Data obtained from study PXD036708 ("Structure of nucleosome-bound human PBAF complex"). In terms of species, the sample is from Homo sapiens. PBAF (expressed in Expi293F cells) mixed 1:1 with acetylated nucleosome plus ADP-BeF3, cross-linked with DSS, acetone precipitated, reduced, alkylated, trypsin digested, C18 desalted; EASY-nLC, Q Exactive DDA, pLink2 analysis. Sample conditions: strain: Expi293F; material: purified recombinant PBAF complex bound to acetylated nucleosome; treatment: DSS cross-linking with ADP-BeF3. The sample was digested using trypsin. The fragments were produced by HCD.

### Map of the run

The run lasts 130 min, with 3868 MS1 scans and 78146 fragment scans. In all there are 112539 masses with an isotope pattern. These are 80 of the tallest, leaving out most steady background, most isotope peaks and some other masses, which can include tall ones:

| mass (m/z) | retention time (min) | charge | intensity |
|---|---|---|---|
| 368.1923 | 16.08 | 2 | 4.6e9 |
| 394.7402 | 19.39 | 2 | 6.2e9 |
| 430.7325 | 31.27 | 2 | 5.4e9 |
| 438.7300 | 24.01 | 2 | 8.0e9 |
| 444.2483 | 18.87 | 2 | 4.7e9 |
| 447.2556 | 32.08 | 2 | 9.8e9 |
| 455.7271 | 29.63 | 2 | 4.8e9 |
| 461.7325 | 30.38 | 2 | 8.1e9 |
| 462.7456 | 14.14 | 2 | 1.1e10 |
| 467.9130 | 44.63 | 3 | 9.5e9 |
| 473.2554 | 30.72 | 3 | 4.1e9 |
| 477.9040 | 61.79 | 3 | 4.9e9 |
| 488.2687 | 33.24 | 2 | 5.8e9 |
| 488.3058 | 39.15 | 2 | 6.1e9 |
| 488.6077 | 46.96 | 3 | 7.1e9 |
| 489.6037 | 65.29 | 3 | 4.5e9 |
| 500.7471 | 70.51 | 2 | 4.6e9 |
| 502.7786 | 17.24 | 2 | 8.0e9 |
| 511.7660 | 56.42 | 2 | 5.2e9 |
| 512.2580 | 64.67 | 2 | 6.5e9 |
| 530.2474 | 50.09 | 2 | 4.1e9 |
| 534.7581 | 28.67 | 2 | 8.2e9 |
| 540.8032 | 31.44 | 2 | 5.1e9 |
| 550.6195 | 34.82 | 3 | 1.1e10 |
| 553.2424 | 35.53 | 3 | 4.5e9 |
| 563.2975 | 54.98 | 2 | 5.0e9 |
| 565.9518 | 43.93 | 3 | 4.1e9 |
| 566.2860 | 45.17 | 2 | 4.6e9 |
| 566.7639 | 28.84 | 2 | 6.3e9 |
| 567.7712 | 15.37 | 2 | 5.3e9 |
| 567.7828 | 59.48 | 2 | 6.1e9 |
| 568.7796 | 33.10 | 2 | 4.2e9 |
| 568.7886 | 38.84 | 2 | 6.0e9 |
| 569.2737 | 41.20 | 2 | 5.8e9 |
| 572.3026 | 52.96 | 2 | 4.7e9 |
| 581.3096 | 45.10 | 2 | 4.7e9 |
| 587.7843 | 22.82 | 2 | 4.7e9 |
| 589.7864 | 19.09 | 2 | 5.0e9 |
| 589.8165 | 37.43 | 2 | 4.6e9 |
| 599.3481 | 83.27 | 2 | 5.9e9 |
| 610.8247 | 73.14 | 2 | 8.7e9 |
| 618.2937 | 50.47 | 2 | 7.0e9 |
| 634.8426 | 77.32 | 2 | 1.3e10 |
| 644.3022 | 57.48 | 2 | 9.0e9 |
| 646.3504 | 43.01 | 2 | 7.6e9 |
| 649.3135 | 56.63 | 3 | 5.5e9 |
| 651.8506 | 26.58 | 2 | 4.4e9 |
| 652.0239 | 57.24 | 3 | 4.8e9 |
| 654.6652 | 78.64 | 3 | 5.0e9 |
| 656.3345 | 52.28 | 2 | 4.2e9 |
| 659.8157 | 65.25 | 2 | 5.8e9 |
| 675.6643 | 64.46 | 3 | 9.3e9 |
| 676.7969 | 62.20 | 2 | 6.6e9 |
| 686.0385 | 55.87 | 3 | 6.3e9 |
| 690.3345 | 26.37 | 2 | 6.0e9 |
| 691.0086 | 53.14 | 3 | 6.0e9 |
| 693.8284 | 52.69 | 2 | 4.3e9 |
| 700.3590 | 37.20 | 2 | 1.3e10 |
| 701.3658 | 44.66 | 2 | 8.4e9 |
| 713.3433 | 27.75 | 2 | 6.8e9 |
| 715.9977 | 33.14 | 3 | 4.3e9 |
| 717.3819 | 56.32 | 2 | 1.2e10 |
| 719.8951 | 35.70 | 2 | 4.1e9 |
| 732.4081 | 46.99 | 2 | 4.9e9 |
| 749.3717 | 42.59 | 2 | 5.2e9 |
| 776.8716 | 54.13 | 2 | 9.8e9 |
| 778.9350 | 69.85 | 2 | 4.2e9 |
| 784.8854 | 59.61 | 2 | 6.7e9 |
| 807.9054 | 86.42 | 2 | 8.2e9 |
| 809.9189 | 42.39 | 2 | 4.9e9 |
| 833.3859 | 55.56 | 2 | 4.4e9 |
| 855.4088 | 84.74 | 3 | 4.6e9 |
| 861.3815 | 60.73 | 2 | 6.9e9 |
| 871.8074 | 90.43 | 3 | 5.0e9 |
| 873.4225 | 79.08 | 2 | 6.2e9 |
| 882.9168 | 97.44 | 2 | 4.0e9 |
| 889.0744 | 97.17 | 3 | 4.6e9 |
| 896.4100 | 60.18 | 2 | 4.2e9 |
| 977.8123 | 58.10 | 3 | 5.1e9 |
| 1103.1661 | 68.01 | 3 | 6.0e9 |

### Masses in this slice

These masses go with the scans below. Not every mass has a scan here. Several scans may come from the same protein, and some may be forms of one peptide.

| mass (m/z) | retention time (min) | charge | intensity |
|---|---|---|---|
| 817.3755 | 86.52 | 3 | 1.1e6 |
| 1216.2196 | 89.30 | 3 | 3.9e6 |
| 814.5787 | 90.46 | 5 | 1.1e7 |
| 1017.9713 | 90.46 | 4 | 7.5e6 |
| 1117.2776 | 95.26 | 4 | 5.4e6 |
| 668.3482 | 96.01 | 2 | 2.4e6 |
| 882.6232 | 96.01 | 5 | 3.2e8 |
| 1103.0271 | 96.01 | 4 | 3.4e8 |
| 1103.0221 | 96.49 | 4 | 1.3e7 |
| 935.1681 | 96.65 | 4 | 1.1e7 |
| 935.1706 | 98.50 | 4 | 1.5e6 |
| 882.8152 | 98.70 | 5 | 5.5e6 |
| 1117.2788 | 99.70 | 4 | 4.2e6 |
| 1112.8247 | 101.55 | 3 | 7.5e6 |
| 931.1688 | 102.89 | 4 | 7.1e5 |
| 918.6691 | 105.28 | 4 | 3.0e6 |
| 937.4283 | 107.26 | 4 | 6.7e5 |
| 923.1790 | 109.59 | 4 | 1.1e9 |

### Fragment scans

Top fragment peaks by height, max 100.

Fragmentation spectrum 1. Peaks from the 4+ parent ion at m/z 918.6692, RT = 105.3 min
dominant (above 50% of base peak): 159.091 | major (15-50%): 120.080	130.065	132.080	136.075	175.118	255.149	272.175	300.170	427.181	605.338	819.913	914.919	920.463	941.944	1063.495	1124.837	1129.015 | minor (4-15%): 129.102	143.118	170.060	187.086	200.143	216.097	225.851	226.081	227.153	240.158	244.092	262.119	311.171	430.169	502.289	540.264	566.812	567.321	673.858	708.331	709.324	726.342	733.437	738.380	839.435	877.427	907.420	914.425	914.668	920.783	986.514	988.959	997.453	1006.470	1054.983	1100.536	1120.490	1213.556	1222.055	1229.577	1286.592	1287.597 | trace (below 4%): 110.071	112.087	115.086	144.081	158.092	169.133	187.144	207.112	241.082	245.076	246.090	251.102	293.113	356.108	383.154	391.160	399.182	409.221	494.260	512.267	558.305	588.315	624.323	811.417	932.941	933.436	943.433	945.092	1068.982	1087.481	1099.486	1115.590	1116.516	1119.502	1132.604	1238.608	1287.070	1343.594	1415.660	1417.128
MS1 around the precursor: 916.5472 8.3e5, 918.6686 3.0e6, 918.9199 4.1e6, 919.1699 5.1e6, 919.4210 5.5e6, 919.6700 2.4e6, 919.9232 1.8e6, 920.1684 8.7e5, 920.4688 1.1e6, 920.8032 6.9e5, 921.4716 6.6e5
Peak labels:
y1: 175.12
y3: 409.22
y5: 605.34
y6: 733.44
y8++: 502.29
y9: 1132.60
y9++: 566.81
y10++: 624.32
y11++: 673.86
y12++: 738.38
y13++: 819.91
y14++: 877.43
y15++: 941.94
y16++: 1006.47
y17++: 1063.50
y17+++: 709.32
y18++: 1129.02
y19++: 1222.06
y20++: 1286.59
y21++: 1343.59
y22++: 1417.13
y22+++: 945.09
y27+++: 1124.84
b2: 300.17
b6: 726.34
b7: 839.44
b8: 986.51
b9: 1100.54
b10: 1229.58
b11: 1415.66
y1-NH3: 158.09
y5-NH3: 588.32
y9-NH3: 1115.59
y9-NH3++: 558.31
y13-NH3++: 811.42
y15-H2O++: 932.94
y15-NH3++: 933.44
y16-H2O++: 997.45
y17-NH3++: 1054.98
y18-NH3++: 1120.49
y19-NH3++: 1213.56
b6-H2O: 708.33
a2: 272.18
p-NH3++++: 914.43
int. NE-CO: 216.10
int. NE-H2O: 226.08
int. NE: 244.09
int. ED: 245.08
int. MN: 246.09
int. FN: 262.12
int. YE: 293.11
int. FNE: 391.16
int. LD(-18.01)TD: 427.18
int. NEW: 430.17
imm R-NH3: 112.09
imm F: 120.08
imm Y: 136.08
imm W: 159.09
p-NH3++++ isotope: 914.67
p-NH3++++ 2nd isotope: 914.92
Suggested sequence: WILD(-18.01)TDIFNEWMNEEDYEVDENRKPVSFR
Match confidence: 0.30
Alternative assignments: WILDTD(-18.01)IFNEWMNEEDYEVDENRKPVSFR - 0.30; WILDT(-18.01)DIFNEWMNEEDYEVDENRKPVSFR - 0.25
Same sequence; the site is what is uncertain.
Source protein: SWI/SNF complex subunit SMARCC1 (SMARCC1, Q92922)

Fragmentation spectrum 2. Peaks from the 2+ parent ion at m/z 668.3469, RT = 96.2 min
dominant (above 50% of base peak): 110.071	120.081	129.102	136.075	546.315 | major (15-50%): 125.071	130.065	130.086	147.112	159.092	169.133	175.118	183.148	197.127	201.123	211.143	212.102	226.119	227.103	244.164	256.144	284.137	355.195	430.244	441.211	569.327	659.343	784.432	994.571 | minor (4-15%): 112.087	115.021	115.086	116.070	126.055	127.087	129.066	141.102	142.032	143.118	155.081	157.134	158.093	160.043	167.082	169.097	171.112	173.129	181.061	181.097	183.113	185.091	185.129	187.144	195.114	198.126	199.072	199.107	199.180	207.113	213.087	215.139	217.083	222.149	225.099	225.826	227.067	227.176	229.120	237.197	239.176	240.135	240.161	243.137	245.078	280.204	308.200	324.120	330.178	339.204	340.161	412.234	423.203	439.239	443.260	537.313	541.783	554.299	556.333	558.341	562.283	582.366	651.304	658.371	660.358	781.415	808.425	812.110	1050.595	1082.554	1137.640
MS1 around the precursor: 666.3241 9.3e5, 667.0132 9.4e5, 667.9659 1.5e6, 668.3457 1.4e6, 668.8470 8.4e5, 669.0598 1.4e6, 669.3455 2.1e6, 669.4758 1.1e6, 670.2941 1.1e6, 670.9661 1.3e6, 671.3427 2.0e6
Peak labels:
y1: 147.11
y3: 430.24
y4: 558.34
y6: 784.43
y8: 994.57
y9++: 546.32
b2: 245.08
y1-H2O: 129.10
y1-NH3: 130.09
y3-H2O: 412.23
y9-H2O++: 537.31
b2-H2O: 227.07
b3-H2O: 324.12
a2: 217.08
p-H2O++: 659.34
int. PEK: 355.20
imm W: 159.09
Suggested sequence: EDPPIPEKPWK
Match confidence: 0.99
Alternative assignments: nothing close
Source protein: SWI/SNF complex subunit SMARCC1 (SMARCC1, Q92922)

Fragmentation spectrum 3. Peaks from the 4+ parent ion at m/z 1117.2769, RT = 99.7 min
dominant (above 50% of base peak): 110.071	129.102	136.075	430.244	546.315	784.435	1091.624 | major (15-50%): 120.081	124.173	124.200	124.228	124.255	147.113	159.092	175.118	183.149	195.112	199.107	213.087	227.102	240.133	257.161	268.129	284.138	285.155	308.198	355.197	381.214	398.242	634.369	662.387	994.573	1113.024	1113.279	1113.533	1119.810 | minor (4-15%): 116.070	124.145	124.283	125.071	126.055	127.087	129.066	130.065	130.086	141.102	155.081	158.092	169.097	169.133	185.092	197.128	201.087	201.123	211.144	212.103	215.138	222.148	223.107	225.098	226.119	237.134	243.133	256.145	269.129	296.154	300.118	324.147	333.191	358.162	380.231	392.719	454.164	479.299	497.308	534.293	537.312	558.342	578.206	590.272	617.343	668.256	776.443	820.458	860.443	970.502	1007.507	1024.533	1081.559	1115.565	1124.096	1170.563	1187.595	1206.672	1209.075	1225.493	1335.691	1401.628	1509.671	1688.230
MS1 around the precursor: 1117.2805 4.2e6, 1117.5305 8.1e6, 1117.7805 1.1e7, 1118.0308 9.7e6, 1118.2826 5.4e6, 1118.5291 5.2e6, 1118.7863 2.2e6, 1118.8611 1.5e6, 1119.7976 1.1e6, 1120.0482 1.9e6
Peak labels: no ion series assigned
Suggested sequence: unknown

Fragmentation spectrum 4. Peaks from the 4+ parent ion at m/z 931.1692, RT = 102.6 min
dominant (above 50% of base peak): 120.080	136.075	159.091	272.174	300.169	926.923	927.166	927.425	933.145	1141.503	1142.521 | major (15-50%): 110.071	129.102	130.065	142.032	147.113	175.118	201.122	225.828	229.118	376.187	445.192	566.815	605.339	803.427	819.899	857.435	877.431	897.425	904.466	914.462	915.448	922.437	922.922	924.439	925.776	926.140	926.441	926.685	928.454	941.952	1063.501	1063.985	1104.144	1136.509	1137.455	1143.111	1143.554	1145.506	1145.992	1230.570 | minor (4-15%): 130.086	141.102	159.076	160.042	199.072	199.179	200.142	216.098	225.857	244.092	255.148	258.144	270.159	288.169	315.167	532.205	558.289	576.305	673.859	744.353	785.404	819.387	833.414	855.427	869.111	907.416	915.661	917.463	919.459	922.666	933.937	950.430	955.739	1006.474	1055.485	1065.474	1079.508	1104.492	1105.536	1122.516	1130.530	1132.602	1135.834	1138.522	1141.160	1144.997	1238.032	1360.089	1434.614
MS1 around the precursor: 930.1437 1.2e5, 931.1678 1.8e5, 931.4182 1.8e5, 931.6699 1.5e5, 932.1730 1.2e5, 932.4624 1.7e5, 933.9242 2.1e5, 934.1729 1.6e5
Peak labels:
y1: 175.12
y5: 605.34
y9: 1132.60
y9++: 566.82
y11++: 673.86
y13++: 819.90
y14++: 877.43
y15++: 941.95
y16++: 1006.47
y17++: 1063.50
y18++: 1145.00
y19++: 1238.03
y22+++: 955.74
y25+++: 1065.47
y27+++: 1141.50
b2: 300.17
b6: 744.35
b7: 857.44
y18-NH3++: 1136.51
b10-NH3: 1230.57
a2: 272.17
p-H2O++++: 926.69
p-NH3++++: 926.92
int. DIF: 376.19
int. LDTD: 445.19
imm F: 120.08
imm Y: 136.08
imm W: 159.09
p-NH3++++ isotope: 927.17
p-NH3++++ 2nd isotope: 927.43
y18++ isotope: 1145.51
Suggested sequence: WILDTDIFNEWM(+31.99)NEEDYEVDENRKPVSFR
Match confidence: 0.60
Alternative assignments: WILDTDIFNEW(+31.99)MNEEDYEVDENRKPVSFR - 0.30
Same sequence; the site is what is uncertain.
Source protein: SWI/SNF complex subunit SMARCC1 (SMARCC1, Q92922)

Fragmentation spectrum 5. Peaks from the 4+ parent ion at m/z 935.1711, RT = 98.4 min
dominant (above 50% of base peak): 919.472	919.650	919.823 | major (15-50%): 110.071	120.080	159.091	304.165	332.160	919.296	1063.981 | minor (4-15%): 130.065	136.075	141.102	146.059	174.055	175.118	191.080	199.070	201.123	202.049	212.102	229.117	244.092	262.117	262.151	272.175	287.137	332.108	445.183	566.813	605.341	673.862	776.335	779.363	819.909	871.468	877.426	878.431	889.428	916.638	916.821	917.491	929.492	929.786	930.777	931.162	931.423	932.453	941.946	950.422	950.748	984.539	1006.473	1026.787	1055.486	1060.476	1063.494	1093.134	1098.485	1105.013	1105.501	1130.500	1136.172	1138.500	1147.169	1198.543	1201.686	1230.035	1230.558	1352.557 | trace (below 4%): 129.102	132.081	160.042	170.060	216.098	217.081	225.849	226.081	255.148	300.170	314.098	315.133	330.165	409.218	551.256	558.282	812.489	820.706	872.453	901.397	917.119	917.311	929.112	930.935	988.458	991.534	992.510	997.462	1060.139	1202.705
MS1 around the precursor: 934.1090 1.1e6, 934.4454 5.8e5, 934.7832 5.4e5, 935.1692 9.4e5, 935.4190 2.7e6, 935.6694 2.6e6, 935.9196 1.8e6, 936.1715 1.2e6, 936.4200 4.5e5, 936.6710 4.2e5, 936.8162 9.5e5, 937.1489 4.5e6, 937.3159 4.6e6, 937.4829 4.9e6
Peak labels:
y1: 175.12
y3: 409.22
y5: 605.34
y9++: 566.81
y11++: 673.86
y13++: 819.91
y14++: 877.43
y15++: 941.95
y16++: 1006.47
y17++: 1063.49
y19++: 1230.04
y21+++: 901.40
y22+++: 950.42
y25+++: 1060.14
y26+++: 1098.49
y27+++: 1136.17
b2: 332.16
b6: 776.34
b7: 889.43
y16-H2O++: 997.46
a1: 191.08
a2: 304.17
int. DTD-H2O: 314.10
int. LDT: 330.17
int. DTD: 332.11
imm F: 120.08
imm Y: 136.08
imm W: 159.09
y22+++ isotope: 950.75
y25+++ isotope: 1060.48
Suggested sequence: W(+31.99)ILDTDIFNEWM(+15.99)NEEDYEVDENRKPVSFR
Match confidence: 0.85
Alternative assignments: nothing close
Source protein: SWI/SNF complex subunit SMARCC1 (SMARCC1, Q92922)

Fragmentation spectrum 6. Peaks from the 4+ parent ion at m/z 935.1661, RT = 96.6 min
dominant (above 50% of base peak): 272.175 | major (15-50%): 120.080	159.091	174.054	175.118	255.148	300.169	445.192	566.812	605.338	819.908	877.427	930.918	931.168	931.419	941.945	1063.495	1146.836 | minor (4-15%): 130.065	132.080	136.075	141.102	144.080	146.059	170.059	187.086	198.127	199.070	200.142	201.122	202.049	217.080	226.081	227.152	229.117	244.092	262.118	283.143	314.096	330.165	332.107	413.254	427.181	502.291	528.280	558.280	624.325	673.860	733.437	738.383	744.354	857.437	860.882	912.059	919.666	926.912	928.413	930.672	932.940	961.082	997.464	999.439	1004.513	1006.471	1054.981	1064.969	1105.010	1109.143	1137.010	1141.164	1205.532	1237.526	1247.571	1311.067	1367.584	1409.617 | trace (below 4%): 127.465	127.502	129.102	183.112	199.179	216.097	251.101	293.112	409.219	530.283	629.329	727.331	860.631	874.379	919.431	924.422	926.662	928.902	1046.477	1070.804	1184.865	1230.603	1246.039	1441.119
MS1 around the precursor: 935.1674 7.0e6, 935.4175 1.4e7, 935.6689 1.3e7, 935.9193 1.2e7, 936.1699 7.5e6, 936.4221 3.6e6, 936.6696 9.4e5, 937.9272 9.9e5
Same precursor as scan 5, but 2 min earlier. A modification may sit on another residue here, which would move the fragments between the two sites. Recurring here: scan 5's y5, y9++, y11++, y13++, y14++, y15++, y16++ and y17++.
Peak labels:
y1: 175.12
y3: 409.22
y5: 605.34
y6: 733.44
y8++: 502.29
y9++: 566.81
y10++: 624.33
y11++: 673.86
y12++: 738.38
y13++: 819.91
y14++: 877.43
y15++: 941.95
y16++: 1006.47
y17++: 1063.50
y18++: 1137.01
y19++: 1246.04
y21++: 1367.58
y21+++: 912.06
y22++: 1441.12
y22+++: 961.08
y25+++: 1070.80
y26+++: 1109.14
y27+++: 1146.84
b2: 300.17
b3: 413.25
b4: 528.28
b5: 629.33
b6: 744.35
b7: 857.44
b8: 1004.51
y15-H2O++: 932.94
y16-H2O++: 997.46
y17-NH3++: 1054.98
y18-CH4SO++: 1105.01
y19-NH3++: 1237.53
a2: 272.18
p-H2O++++: 930.67
p-NH3++++: 930.92
int. DT-H2O: 199.07
int. LD-CO: 201.12
int. NE-CO: 216.10
int. DT: 217.08
int. NE-H2O: 226.08
int. LD: 229.12
int. NE: 244.09
int. FN: 262.12
int. YE: 293.11
int. DTD-H2O: 314.10
int. LDT: 330.17
int. DTD: 332.11
int. LDTD: 445.19
imm F: 120.08
imm Y: 136.08
imm W: 159.09
p-NH3++++ isotope: 931.17
p-NH3++++ 2nd isotope: 931.42
Suggested sequence: WILDTDIFNEW(+31.99)M(+15.99)NEEDYEVDENRKPVSFR
Match confidence: 0.90
Alternative assignments: nothing close
Source protein: SWI/SNF complex subunit SMARCC1 (SMARCC1, Q92922)

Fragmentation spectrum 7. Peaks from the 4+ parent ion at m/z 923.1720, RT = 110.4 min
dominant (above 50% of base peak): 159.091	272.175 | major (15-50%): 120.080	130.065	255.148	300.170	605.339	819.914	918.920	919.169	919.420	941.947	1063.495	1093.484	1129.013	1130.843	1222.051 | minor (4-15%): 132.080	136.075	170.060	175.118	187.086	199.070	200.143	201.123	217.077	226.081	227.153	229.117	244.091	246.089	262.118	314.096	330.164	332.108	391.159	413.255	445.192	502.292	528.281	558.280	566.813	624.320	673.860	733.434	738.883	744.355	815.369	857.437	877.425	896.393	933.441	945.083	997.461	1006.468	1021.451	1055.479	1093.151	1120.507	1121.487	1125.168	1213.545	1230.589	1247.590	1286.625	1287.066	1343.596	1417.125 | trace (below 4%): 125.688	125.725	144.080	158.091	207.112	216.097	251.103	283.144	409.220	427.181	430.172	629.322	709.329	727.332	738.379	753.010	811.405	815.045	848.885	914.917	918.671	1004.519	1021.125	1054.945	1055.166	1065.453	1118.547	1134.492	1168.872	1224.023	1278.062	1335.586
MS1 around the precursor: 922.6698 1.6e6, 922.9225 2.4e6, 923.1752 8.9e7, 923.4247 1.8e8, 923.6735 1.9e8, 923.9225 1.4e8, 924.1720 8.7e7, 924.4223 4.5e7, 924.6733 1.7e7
Relative to scan 6, this peptide measures about 47.98 Da lighter. The peaks in common include that scan's y10++, y11++, y12++, y13++, y14++, y15++, y16++ and y17++. Moved by the same mass, divided by the ion's charge: that scan's y19++ to 1222.05, y21++ to 1343.60, y22++ to 1417.13, y22+++ to 945.08, y26+++ to 1093.15.
Peak labels:
y1: 175.12
y3: 409.22
y5: 605.34
y6: 733.43
y8++: 502.29
y9++: 566.81
y10++: 624.32
y11++: 673.86
y12++: 738.38
y13++: 819.91
y14++: 877.43
y15++: 941.95
y16++: 1006.47
y17++: 1063.50
y17+++: 709.33
y18++: 1129.01
y18+++: 753.01
y19++: 1222.05
y21++: 1343.60
y22++: 1417.13
y22+++: 945.08
y24+++: 1021.13
y26+++: 1093.15
y27+++: 1130.84
b2: 300.17
b3: 413.26
b4: 528.28
b5: 629.32
b6: 744.36
b7: 857.44
b9: 1118.55
b10: 1247.59
y1-NH3: 158.09
y13-NH3++: 811.41
y15-NH3++: 933.44
y16-H2O++: 997.46
y18-NH3++: 1120.51
y19-NH3++: 1213.55
y20-NH3++: 1278.06
a2: 272.18
p-H2O++++: 918.67
p-NH3++++: 918.92
int. LD-CO: 201.12
int. NE-CO: 216.10
int. NE-H2O: 226.08
int. LD: 229.12
int. NE: 244.09
int. MN: 246.09
int. FN: 262.12
int. DTD-H2O: 314.10
int. LDT: 330.16
int. DTD: 332.11
int. FNE: 391.16
int. NEW: 430.17
int. LDTD: 445.19
imm F: 120.08
imm Y: 136.08
imm W: 159.09
y12++ isotope: 738.88
p-NH3++++ isotope: 919.17
p-NH3++++ 2nd isotope: 919.42
y24+++ isotope: 1021.45
y26+++ isotope: 1093.48
Suggested sequence: WILDTDIFNEWMNEEDYEVDENRKPVSFR
Match confidence: 0.99
Alternative assignments: nothing close
Source protein: SWI/SNF complex subunit SMARCC1 (SMARCC1, Q92922)

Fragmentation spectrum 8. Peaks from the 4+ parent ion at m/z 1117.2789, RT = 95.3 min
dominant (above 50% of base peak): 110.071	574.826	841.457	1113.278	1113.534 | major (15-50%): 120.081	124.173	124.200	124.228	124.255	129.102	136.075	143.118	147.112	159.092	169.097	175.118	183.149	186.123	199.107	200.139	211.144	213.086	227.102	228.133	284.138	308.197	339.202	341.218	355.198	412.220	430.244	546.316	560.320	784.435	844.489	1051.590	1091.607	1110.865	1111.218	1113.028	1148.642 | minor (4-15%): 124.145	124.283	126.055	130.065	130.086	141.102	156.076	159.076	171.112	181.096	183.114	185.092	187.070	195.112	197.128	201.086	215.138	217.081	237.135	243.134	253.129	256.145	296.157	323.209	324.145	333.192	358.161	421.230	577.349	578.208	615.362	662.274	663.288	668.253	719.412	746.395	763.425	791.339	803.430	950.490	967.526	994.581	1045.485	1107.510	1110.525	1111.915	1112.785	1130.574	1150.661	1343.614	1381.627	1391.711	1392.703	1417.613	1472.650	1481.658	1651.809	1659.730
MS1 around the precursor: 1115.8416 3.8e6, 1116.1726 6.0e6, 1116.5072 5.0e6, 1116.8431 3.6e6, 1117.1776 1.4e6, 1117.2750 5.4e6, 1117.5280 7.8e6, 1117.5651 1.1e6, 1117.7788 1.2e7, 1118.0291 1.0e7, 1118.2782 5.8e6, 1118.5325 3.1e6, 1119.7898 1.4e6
Peak labels:
y1: 147.11
y2: 333.19
y3: 430.24
y4: 615.36
y6: 841.46
y6++: 421.23
y8: 1051.59
y9: 1148.64
y9++: 574.83
y11: 1392.70
b2: 228.13
b3: 341.22
b5: 577.35
b6: 763.43
b9: 1130.57
b28++: 1659.73
y1-H2O: 129.10
y1-NH3: 130.09
b3-H2O: 323.21
b5-NH3: 560.32
b6-NH3: 746.40
b8-NH3: 950.49
b18-NH3++: 1107.51
b25-NH3++: 1472.65
a2: 200.14
p-H2O++++: 1112.79
p-NH3++++: 1113.03
int. DA-CO: 159.08
int. PI-CO: 183.15
int. PD-CO: 185.09
int. DA: 187.07
int. PP: 195.11
int. PE-CO: 199.11
int. AE: 201.09
int. PI: 211.14
int. PD: 213.09
int. EI-CO: 215.14
int. DT: 217.08
int. PE: 227.10
int. VH: 237.14
int. EI: 243.13
int. PW-CO: 256.15
int. PW: 284.14
int. PPI: 308.20
int. HW: 324.15
int. IED: 358.16
int. PEK(+57.02): 412.22
int. PDSYD: 578.21
int. PPIPEK(+57.02): 719.41
imm H: 110.07
imm F: 120.08
imm Y: 136.08
imm W: 159.09
p-NH3++++ isotope: 1113.28
p-NH3++++ 2nd isotope: 1113.53
Suggested sequence: QVLVHWGFYPDSYDTWVHSNDVDAEIEDPPIPEK(+57.02)PWK
Match confidence: 0.40
Alternative assignments: nothing close
Source protein: SWI/SNF complex subunit SMARCC1 (SMARCC1, Q92922), if the peptide is right

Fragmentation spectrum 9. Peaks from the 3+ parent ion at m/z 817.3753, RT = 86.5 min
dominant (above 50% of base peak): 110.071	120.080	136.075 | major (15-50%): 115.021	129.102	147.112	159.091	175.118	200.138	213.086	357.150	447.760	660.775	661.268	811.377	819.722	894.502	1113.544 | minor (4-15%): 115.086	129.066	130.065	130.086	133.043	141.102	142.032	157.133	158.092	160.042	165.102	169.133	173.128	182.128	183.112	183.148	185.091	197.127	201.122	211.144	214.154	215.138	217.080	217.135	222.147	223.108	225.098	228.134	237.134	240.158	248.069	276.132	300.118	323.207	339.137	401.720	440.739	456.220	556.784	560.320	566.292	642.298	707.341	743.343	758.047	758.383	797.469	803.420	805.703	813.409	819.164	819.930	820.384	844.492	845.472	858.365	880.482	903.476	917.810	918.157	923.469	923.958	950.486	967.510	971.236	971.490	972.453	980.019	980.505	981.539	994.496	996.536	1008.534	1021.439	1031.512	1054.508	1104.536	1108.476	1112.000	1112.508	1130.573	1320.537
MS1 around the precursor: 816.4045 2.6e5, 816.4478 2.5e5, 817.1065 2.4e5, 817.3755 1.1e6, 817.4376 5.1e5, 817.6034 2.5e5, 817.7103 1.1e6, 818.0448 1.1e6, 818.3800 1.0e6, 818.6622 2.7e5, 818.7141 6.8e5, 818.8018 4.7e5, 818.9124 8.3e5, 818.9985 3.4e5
Peak labels:
y3: 357.15
y4: 456.22
y5: 642.30
y6: 743.34
y7: 858.37
y8: 1021.44
y9: 1108.48
y11: 1320.54
y11++: 660.78
y18++: 1112.00
b2: 228.13
b8: 967.51
b9: 1130.57
y3-H2O: 339.14
b3-H2O: 323.21
b5-NH3: 560.32
b7-NH3: 803.42
b7-H2O++: 401.72
b8-NH3: 950.49
b9-NH3: 1113.54
b9-H2O++: 556.78
a2: 200.14
p-H2O+++: 811.38
int. PD-CO: 185.09
int. PD: 213.09
int. DT: 217.08
int. HS: 225.10
int. VH: 237.13
int. PDS: 300.12
imm H: 110.07
imm F: 120.08
imm Y: 136.08
imm W: 159.09
y18++ isotope: 1112.51
Suggested sequence: QVLVHWGFYPDSYDTWVHSN
Match confidence: 0.99
Alternative assignments: nothing close
Source protein: SWI/SNF complex subunit SMARCC1 (SMARCC1, Q92922)

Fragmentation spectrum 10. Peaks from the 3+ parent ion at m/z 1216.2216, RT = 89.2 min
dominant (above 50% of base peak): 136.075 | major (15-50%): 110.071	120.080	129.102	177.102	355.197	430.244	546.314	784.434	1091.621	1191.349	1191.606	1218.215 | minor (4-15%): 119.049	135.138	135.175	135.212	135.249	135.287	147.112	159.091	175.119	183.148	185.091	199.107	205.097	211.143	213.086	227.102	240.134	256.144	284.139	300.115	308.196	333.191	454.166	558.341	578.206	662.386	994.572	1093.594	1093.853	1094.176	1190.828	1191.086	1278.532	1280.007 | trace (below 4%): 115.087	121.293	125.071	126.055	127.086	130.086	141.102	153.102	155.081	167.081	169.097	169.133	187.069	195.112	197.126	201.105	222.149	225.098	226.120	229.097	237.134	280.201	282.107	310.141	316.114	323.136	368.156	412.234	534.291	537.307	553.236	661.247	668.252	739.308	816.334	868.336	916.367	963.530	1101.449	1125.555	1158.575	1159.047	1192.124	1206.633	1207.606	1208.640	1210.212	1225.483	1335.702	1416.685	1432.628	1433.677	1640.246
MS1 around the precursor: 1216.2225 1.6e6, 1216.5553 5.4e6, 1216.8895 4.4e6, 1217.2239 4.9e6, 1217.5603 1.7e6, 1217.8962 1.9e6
Relative to scan 2, the neutral mass is about 2310.96 Da heavier. Shared peaks include scan 2's y1, y3, y4, y6, y8 and y9++.
Peak labels:
y1: 147.11
y2: 333.19
y3: 430.24
y4: 558.34
y6: 784.43
y8: 994.57
y9: 1091.62
y9++: 546.31
y10: 1206.63
y11: 1335.70
y20++: 1158.58
y28++: 1640.25
b2: 205.10
b3: 368.16
b22++: 1278.53
y1-H2O: 129.10
y1-NH3: 130.09
y3-H2O: 412.23
y9-H2O++: 537.31
a2: 177.10
p-H2O+++: 1210.21
int. PI-CO: 183.15
int. PD-CO: 185.09
int. DA: 187.07
int. PP: 195.11
int. PE-CO: 199.11
int. PI: 211.14
int. PD: 213.09
int. HS: 225.10
int. PE: 227.10
int. VH: 237.13
int. PW-CO: 256.14
int. PW: 284.14
int. PPI: 308.20
int. DPP: 310.14
int. DAE: 316.11
int. PEK: 355.20
int. HSND: 454.17
int. PPIPE: 534.29
int. PDSYD: 578.21
int. PPIPEK: 662.39
imm H: 110.07
imm F: 120.08
imm Y: 136.08
imm W: 159.09
Suggested sequence: GFYPDSYDTWVHSNDVDAEIEDPPIPEKPWK
Match confidence: 0.90
Alternative assignments: nothing close
Source protein: SWI/SNF complex subunit SMARCC1 (SMARCC1, Q92922)

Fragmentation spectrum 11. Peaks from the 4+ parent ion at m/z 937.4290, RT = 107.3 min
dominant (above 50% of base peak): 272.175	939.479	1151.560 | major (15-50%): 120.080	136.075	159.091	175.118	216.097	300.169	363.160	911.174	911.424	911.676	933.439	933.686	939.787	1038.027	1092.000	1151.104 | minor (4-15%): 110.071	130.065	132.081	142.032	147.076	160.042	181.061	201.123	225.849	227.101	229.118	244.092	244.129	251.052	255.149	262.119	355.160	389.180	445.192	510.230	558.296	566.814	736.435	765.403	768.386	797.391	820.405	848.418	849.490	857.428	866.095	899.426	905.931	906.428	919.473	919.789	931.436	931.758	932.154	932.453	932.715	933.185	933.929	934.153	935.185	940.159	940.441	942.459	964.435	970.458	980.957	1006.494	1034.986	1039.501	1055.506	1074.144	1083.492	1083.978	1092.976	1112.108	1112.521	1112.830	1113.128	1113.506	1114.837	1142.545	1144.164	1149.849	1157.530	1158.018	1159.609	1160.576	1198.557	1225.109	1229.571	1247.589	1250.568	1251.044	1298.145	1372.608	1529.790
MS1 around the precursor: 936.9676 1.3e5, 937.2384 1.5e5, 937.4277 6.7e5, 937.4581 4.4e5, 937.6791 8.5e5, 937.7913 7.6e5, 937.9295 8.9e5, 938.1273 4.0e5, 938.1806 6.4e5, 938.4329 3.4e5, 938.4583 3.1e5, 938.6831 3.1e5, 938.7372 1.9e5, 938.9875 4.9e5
Peak labels:
y1: 175.12
y9++: 566.81
y13++: 848.42
y14++: 905.93
y15++: 970.46
y16++: 1034.99
y17++: 1092.00
y18++: 1157.53
y19++: 1250.57
y27+++: 1149.85
b2: 300.17
b7: 857.43
b10: 1247.59
b26+++: 1113.51
y9-NH3++: 558.30
y17-NH3++: 1083.49
b10-H2O: 1229.57
a2: 272.18
p-NH3++++: 933.19
int. LDTD: 445.19
imm F: 120.08
imm Y: 136.08
imm W: 159.09
y14++ isotope: 906.43
p-NH3++++ isotope: 933.44
p-NH3++++ 2nd isotope: 933.69
p-NH3++++ 3rd isotope: 933.93
Suggested sequence: WILDTDIFNEWMNEEDYE(+57.02)VDENRKPVSFR
Match confidence: 0.15
Alternative assignments: WILDTDIFNEWMNEEDYEVD(+57.02)ENRKPVSFR - 0.10; WILDTDIFNEWMNEEDYEVDENRK(+57.02)PVSFR - 0.05
Same sequence; the site is what is uncertain.
Source protein: SWI/SNF complex subunit SMARCC1 (SMARCC1, Q92922), if the peptide is right

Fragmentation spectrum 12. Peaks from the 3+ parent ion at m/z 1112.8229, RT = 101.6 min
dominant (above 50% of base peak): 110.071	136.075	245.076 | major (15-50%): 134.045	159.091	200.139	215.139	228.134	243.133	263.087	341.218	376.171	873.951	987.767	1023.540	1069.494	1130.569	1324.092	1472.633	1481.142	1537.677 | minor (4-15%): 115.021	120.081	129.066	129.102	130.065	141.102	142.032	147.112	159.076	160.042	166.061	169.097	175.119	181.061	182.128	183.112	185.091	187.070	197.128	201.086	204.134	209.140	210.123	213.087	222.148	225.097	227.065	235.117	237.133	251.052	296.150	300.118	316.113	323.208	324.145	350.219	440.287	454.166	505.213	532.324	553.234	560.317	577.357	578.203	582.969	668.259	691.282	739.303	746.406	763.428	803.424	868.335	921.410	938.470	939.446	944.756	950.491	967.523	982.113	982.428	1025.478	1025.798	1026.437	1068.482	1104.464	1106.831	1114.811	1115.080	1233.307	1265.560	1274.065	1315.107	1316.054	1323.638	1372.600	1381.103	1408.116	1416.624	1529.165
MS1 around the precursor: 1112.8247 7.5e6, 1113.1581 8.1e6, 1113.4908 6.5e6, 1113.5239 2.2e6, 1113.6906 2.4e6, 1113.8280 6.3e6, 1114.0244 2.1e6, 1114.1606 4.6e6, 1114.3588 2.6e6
Compared with scan 9, this peptide measures about 886.34 Da heavier. Recurring here: scan 9's b2, b8 and b9.
Peak labels:
y1: 134.05
y2: 263.09
y3: 376.17
y4: 505.21
y6: 691.28
b2: 228.13
b3: 341.22
b4: 440.29
b5: 577.36
b6: 763.43
b8: 967.52
b9: 1130.57
b21++: 1274.07
b23++: 1381.10
b24++: 1416.62
b25++: 1481.14
b26++: 1537.68
y2-H2O: 245.08
b2-H2O: 210.12
b3-H2O: 323.21
b5-NH3: 560.32
b6-NH3: 746.41
b7-NH3: 803.42
b8-NH3: 950.49
b21-NH3++: 1265.56
b22-NH3++: 1315.11
b23-NH3++: 1372.60
b24-NH3++: 1408.12
b25-NH3++: 1472.63
b26-NH3++: 1529.17
a2: 200.14
p-H2O+++: 1106.83
int. DA-CO: 159.08
int. PD-CO: 185.09
int. DA: 187.07
int. AE: 201.09
int. VH-CO: 209.14
int. PD: 213.09
int. EI-CO: 215.14
int. HS: 225.10
int. VH: 237.13
int. EI: 243.13
int. HW-CO: 296.15
int. PDS: 300.12
int. DAE: 316.11
int. HW: 324.15
int. LVH: 350.22
int. HSND: 454.17
imm H: 110.07
imm F: 120.08
imm Y: 136.08
imm W: 159.09
Suggested sequence: QVLVHWGFYPDSYDTWVHSNDVDAEIED
Match confidence: 0.99
Alternative assignments: nothing close
Source protein: SWI/SNF complex subunit SMARCC1 (SMARCC1, Q92922)

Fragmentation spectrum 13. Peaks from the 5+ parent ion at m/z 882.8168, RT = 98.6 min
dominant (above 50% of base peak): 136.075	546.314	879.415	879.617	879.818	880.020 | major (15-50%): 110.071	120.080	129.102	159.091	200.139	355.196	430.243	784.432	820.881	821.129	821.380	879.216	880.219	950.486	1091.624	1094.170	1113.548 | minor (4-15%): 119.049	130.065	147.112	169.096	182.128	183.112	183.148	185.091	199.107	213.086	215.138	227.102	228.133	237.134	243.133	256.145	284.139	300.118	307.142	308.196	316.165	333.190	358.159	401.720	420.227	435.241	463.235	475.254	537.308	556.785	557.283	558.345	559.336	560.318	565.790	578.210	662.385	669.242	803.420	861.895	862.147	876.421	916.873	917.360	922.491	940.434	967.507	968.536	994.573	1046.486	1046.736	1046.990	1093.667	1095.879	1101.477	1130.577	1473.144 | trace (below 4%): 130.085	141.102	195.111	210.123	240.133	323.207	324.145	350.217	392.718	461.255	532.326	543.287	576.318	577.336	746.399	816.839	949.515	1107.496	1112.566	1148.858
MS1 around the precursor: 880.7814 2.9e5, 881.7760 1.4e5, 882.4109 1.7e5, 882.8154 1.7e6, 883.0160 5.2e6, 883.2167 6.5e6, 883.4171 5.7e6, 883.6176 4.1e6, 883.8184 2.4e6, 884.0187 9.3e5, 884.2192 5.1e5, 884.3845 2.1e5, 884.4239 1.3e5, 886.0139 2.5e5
Peak labels:
y1: 147.11
y2: 333.19
y3: 430.24
y4: 558.35
y6: 784.43
y6++: 392.72
y8: 994.57
y9: 1091.62
y9++: 546.31
b2: 228.13
b5: 577.34
b8: 967.51
b9: 1130.58
b9++: 565.79
y1-H2O: 129.10
y1-NH3: 130.09
y2-NH3: 316.17
y9-H2O++: 537.31
b2-H2O: 210.12
b3-H2O: 323.21
b5-H2O: 559.34
b5-NH3: 560.32
b6-NH3: 746.40
b7-NH3: 803.42
b7-H2O++: 401.72
b8-NH3: 950.49
b8-H2O++: 475.25
b9-H2O: 1112.57
b9-NH3: 1113.55
b9-H2O++: 556.79
b9-NH3++: 557.28
b18-NH3++: 1107.50
a2: 200.14
p-NH3^5: 879.22
int. PDS: 300.12
int. PPI: 308.20
int. LVH: 350.22
int. PEK: 355.20
int. IED: 358.16
int. PDSYD: 578.21
int. PPIPEK: 662.39
imm H: 110.07
imm F: 120.08
imm Y: 136.08
imm W: 159.09
p-NH3^5 isotope: 879.42
p-NH3^5 2nd isotope: 879.62
p-NH3^5 3rd isotope: 879.82
Suggested sequence: QVLVHWGFYPDSYDTWVHSNDVDAEIEDPPIPEKPWK via the M+1 peak
Match confidence: 0.55
Alternative assignments: QVLVHWGFYPDSYDTWVHSN(+0.98)DVDAEIEDPPIPEKPWK - 0.25
A deamidated peptide is hard to tell from a heavier isotope of the unmodified one.
Source protein: SWI/SNF complex subunit SMARCC1 (SMARCC1, Q92922), if the peptide is right

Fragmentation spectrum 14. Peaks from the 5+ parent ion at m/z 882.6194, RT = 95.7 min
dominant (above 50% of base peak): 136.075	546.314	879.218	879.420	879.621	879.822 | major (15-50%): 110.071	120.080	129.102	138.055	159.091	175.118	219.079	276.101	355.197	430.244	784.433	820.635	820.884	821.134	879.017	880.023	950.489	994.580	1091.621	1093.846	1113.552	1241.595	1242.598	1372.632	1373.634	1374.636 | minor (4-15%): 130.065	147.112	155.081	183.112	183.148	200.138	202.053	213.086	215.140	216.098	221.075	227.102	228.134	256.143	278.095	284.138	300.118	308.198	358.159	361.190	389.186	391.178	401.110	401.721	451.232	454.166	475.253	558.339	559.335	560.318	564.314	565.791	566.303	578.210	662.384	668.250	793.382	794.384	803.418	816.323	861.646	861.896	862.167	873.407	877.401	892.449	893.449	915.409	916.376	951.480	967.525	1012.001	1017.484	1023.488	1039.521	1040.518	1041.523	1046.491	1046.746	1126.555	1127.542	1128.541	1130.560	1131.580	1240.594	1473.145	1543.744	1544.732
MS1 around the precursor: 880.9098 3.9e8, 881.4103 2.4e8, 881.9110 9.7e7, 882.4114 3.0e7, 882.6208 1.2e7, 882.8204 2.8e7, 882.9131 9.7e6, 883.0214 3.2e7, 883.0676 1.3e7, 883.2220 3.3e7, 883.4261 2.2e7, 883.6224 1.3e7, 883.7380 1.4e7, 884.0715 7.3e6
Relative to scan 10, the neutral mass is about 762.42 Da heavier. Shared peaks include that scan's y1, y3, y4, y6, y9 and y9++.
Peak labels:
y1: 147.11
y3: 430.24
y4: 558.34
y6: 784.43
y9: 1091.62
y9++: 546.31
y28+++: 1093.85
b2: 228.13
b9++: 565.79
y1-H2O: 129.10
b5-H2O: 559.34
b5-NH3: 560.32
b7-NH3: 803.42
b7-H2O++: 401.72
b8-NH3: 950.49
b8-H2O++: 475.25
b9-NH3: 1113.55
a2: 200.14
p-H2O^5: 879.02
p-NH3^5: 879.22
int. PDS: 300.12
int. PPI: 308.20
int. PEK: 355.20
int. IED: 358.16
int. WGF: 391.18
int. HSND: 454.17
int. PDSYD: 578.21
int. PPIPEK: 662.38
imm H: 110.07
imm F: 120.08
imm Y: 136.08
imm W: 159.09
p-NH3^5 isotope: 879.42
p-NH3^5 2nd isotope: 879.62
p-NH3^5 3rd isotope: 879.82
Suggested sequence: QVLVHWGFYPDSYDTWVHSNDVDAEIEDPPIPEKPWK
Match confidence: 0.90
Alternative assignments: nothing close
Source protein: SWI/SNF complex subunit SMARCC1 (SMARCC1, Q92922)

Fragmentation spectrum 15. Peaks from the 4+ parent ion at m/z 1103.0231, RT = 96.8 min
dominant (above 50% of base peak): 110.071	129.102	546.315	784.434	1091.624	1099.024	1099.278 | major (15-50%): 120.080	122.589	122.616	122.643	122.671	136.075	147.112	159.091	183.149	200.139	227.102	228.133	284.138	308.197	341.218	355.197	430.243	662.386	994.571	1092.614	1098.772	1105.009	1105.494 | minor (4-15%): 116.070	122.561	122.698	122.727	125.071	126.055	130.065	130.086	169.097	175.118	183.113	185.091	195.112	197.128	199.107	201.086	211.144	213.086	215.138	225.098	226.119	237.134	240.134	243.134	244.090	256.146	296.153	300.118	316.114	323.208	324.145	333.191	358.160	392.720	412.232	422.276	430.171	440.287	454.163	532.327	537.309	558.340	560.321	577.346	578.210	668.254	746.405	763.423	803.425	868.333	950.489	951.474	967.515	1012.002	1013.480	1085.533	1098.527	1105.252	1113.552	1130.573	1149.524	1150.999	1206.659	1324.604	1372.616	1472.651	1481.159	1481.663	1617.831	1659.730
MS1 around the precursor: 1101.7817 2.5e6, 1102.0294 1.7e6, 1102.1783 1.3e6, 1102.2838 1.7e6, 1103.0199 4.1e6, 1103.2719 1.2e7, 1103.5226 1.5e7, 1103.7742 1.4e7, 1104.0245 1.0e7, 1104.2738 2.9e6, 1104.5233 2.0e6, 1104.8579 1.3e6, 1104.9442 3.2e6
Same neutral mass as scan 14, in a different charge state. The peaks in common include scan 14's b2, y1, y3, y4, y6, y9 and y9++.
Peak labels:
y1: 147.11
y2: 333.19
y3: 430.24
y4: 558.34
y6: 784.43
y6++: 392.72
y8: 994.57
y9: 1091.62
y9++: 546.32
y10: 1206.66
b2: 228.13
b3: 341.22
b4: 440.29
b5: 577.35
b6: 763.42
b8: 967.52
b9: 1130.57
b25++: 1481.16
b28++: 1659.73
y1-H2O: 129.10
y1-NH3: 130.09
y3-H2O: 412.23
y9-H2O++: 537.31
b3-H2O: 323.21
b4-H2O: 422.28
b5-NH3: 560.32
b6-NH3: 746.41
b7-NH3: 803.43
b8-NH3: 950.49
b9-NH3: 1113.55
b23-NH3++: 1372.62
b25-NH3++: 1472.65
a2: 200.14
p-H2O++++: 1098.53
p-NH3++++: 1098.77
int. PI-CO: 183.15
int. PD-CO: 185.09
int. PP: 195.11
int. PE-CO: 199.11
int. AE: 201.09
int. PI: 211.14
int. PD: 213.09
int. EI-CO: 215.14
int. HS: 225.10
int. PE: 227.10
int. VH: 237.13
int. EI: 243.13
int. PW-CO: 256.15
int. PW: 284.14
int. HW-CO: 296.15
int. PDS: 300.12
int. PPI: 308.20
int. DAE: 316.11
int. HW: 324.15
int. PEK: 355.20
int. IED: 358.16
int. PDSYD: 578.21
int. PPIPEK: 662.39
imm H: 110.07
imm F: 120.08
imm Y: 136.08
imm W: 159.09
p-NH3++++ isotope: 1099.02
p-NH3++++ 2nd isotope: 1099.28
b25++ isotope: 1481.66
Suggested sequence: QVLVHWGFYPDSYDTWVHSNDVDAEIEDPPIPEKPWK
Match confidence: 0.90
Alternative assignments: nothing close
Source protein: SWI/SNF complex subunit SMARCC1 (SMARCC1, Q92922)

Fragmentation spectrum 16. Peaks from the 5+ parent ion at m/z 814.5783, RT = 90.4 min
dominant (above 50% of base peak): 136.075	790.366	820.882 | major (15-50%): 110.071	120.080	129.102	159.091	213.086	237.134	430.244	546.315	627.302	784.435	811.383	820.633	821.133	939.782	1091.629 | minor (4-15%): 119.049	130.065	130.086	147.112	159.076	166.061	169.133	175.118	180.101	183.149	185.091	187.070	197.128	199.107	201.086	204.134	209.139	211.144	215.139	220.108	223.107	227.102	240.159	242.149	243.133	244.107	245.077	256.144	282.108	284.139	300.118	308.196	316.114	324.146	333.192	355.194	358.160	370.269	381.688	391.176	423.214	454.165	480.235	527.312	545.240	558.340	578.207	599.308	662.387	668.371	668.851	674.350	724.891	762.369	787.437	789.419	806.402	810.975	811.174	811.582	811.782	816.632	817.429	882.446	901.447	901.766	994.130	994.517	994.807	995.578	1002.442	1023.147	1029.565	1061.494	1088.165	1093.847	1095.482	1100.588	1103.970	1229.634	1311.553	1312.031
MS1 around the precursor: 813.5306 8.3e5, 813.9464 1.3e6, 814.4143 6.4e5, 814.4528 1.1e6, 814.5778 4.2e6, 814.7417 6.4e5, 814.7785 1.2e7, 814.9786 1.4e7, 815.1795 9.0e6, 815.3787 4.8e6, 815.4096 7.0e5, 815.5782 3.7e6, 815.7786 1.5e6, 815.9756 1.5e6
Against scan 14, this peptide measures about 340.21 Da lighter. Shared peaks include scan 14's y1, y3, y4, y6, y9, y9++ and y28+++.
Peak labels:
y1: 147.11
y2: 333.19
y3: 430.24
y4: 558.34
y6: 784.44
y9: 1091.63
y9++: 546.32
y12++: 724.89
y13++: 789.42
y15++: 882.45
y23+++: 901.45
y24+++: 939.78
y25+++: 994.13
y26+++: 1023.15
y27+++: 1061.49
y28+++: 1093.85
b2: 237.13
b3: 423.21
b4: 480.24
b5: 627.30
b6: 790.37
b8: 1002.44
b9++: 545.24
b18++: 1103.97
y1-H2O: 129.10
y1-NH3: 130.09
a2: 209.14
a5: 599.31
a6: 762.37
p-H2O^5: 810.98
p-NH3^5: 811.17
int. DA-CO: 159.08
int. PI-CO: 183.15
int. PD-CO: 185.09
int. DA: 187.07
int. PE-CO: 199.11
int. AE: 201.09
int. PI: 211.14
int. PD: 213.09
int. EI-CO: 215.14
int. PE: 227.10
int. EI: 243.13
int. WG: 244.11
int. ED: 245.08
int. PW-CO: 256.14
int. PDS-H2O: 282.11
int. PW: 284.14
int. PDS: 300.12
int. PPI: 308.20
int. DAE: 316.11
int. HW: 324.15
int. IED: 358.16
int. WGF: 391.18
int. HSND: 454.17
int. PDSYD: 578.21
int. PPIPEK: 662.39
imm H: 110.07
imm F: 120.08
imm Y: 136.08
imm W: 159.09
p-NH3^5 isotope: 811.38
p-NH3^5 2nd isotope: 811.58
p-NH3^5 3rd isotope: 811.78
Suggested sequence: VHWGFYPDSYDTWVHSNDVDAEIEDPPIPEKPWK
Match confidence: 0.99
Alternative assignments: nothing close
Source protein: SWI/SNF complex subunit SMARCC1 (SMARCC1, Q92922)

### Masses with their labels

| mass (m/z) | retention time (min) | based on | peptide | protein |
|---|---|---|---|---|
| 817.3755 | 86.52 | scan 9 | QVLVHWGFYPDSYDTWVHSN | SMARCC1 |
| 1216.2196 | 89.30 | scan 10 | GFYPDSYDTWVHSNDVDAEIEDPPIPEKPWK | SMARCC1 |
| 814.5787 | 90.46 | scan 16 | VHWGFYPDSYDTWVHSNDVDAEIEDPPIPEKPWK | SMARCC1 |
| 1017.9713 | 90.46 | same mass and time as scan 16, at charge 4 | VHWGFYPDSYDTWVHSNDVDAEIEDPPIPEKPWK | SMARCC1 |
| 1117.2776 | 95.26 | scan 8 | QVLVHWGFYPDSYDTWVHSNDVDAEIEDPPIPEK(+57.02)PWK (only a guess) | SMARCC1, if the peptide is right |
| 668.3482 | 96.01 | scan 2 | EDPPIPEKPWK | SMARCC1 |
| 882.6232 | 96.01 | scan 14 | QVLVHWGFYPDSYDTWVHSNDVDAEIEDPPIPEKPWK | SMARCC1 |
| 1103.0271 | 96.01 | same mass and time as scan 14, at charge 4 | QVLVHWGFYPDSYDTWVHSNDVDAEIEDPPIPEKPWK | SMARCC1 |
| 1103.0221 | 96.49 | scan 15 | QVLVHWGFYPDSYDTWVHSNDVDAEIEDPPIPEKPWK | SMARCC1 |
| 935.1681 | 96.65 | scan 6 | WILDTDIFNEW(+31.99)M(+15.99)NEEDYEVDENRKPVSFR | SMARCC1 |
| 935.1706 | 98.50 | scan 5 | W(+31.99)ILDTDIFNEWM(+15.99)NEEDYEVDENRKPVSFR | SMARCC1 |
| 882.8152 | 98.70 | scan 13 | QVLVHWGFYPDSYDTWVHSNDVDAEIEDPPIPEKPWK via the M+1 peak (uncertain) | SMARCC1, if the peptide is right |
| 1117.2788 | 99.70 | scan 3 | unassigned | - |
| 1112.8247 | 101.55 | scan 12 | QVLVHWGFYPDSYDTWVHSNDVDAEIED | SMARCC1 |
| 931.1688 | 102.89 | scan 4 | WILDTDIFNEWM(+31.99)NEEDYEVDENRKPVSFR (site uncertain) | SMARCC1 |
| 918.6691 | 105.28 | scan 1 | WILD(-18.01)TDIFNEWMNEEDYEVDENRKPVSFR (site uncertain) | SMARCC1 |
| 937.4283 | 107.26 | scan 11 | WILDTDIFNEWMNEEDYE(+57.02)VDENRKPVSFR (only a guess) | SMARCC1, if the peptide is right |
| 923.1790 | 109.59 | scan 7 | WILDTDIFNEWMNEEDYEVDENRKPVSFR | SMARCC1 |

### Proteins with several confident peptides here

- Scans 1, 2, 4, 5, 6, 7, 9, 10, 12, 14, 15 and 16: 7 peptides of SWI/SNF complex subunit SMARCC1 (SMARCC1, Q92922). These scans cover residues 228-264 and 269-297 of its 1105 residues. Scans 8, 11 and 13 may belong here too.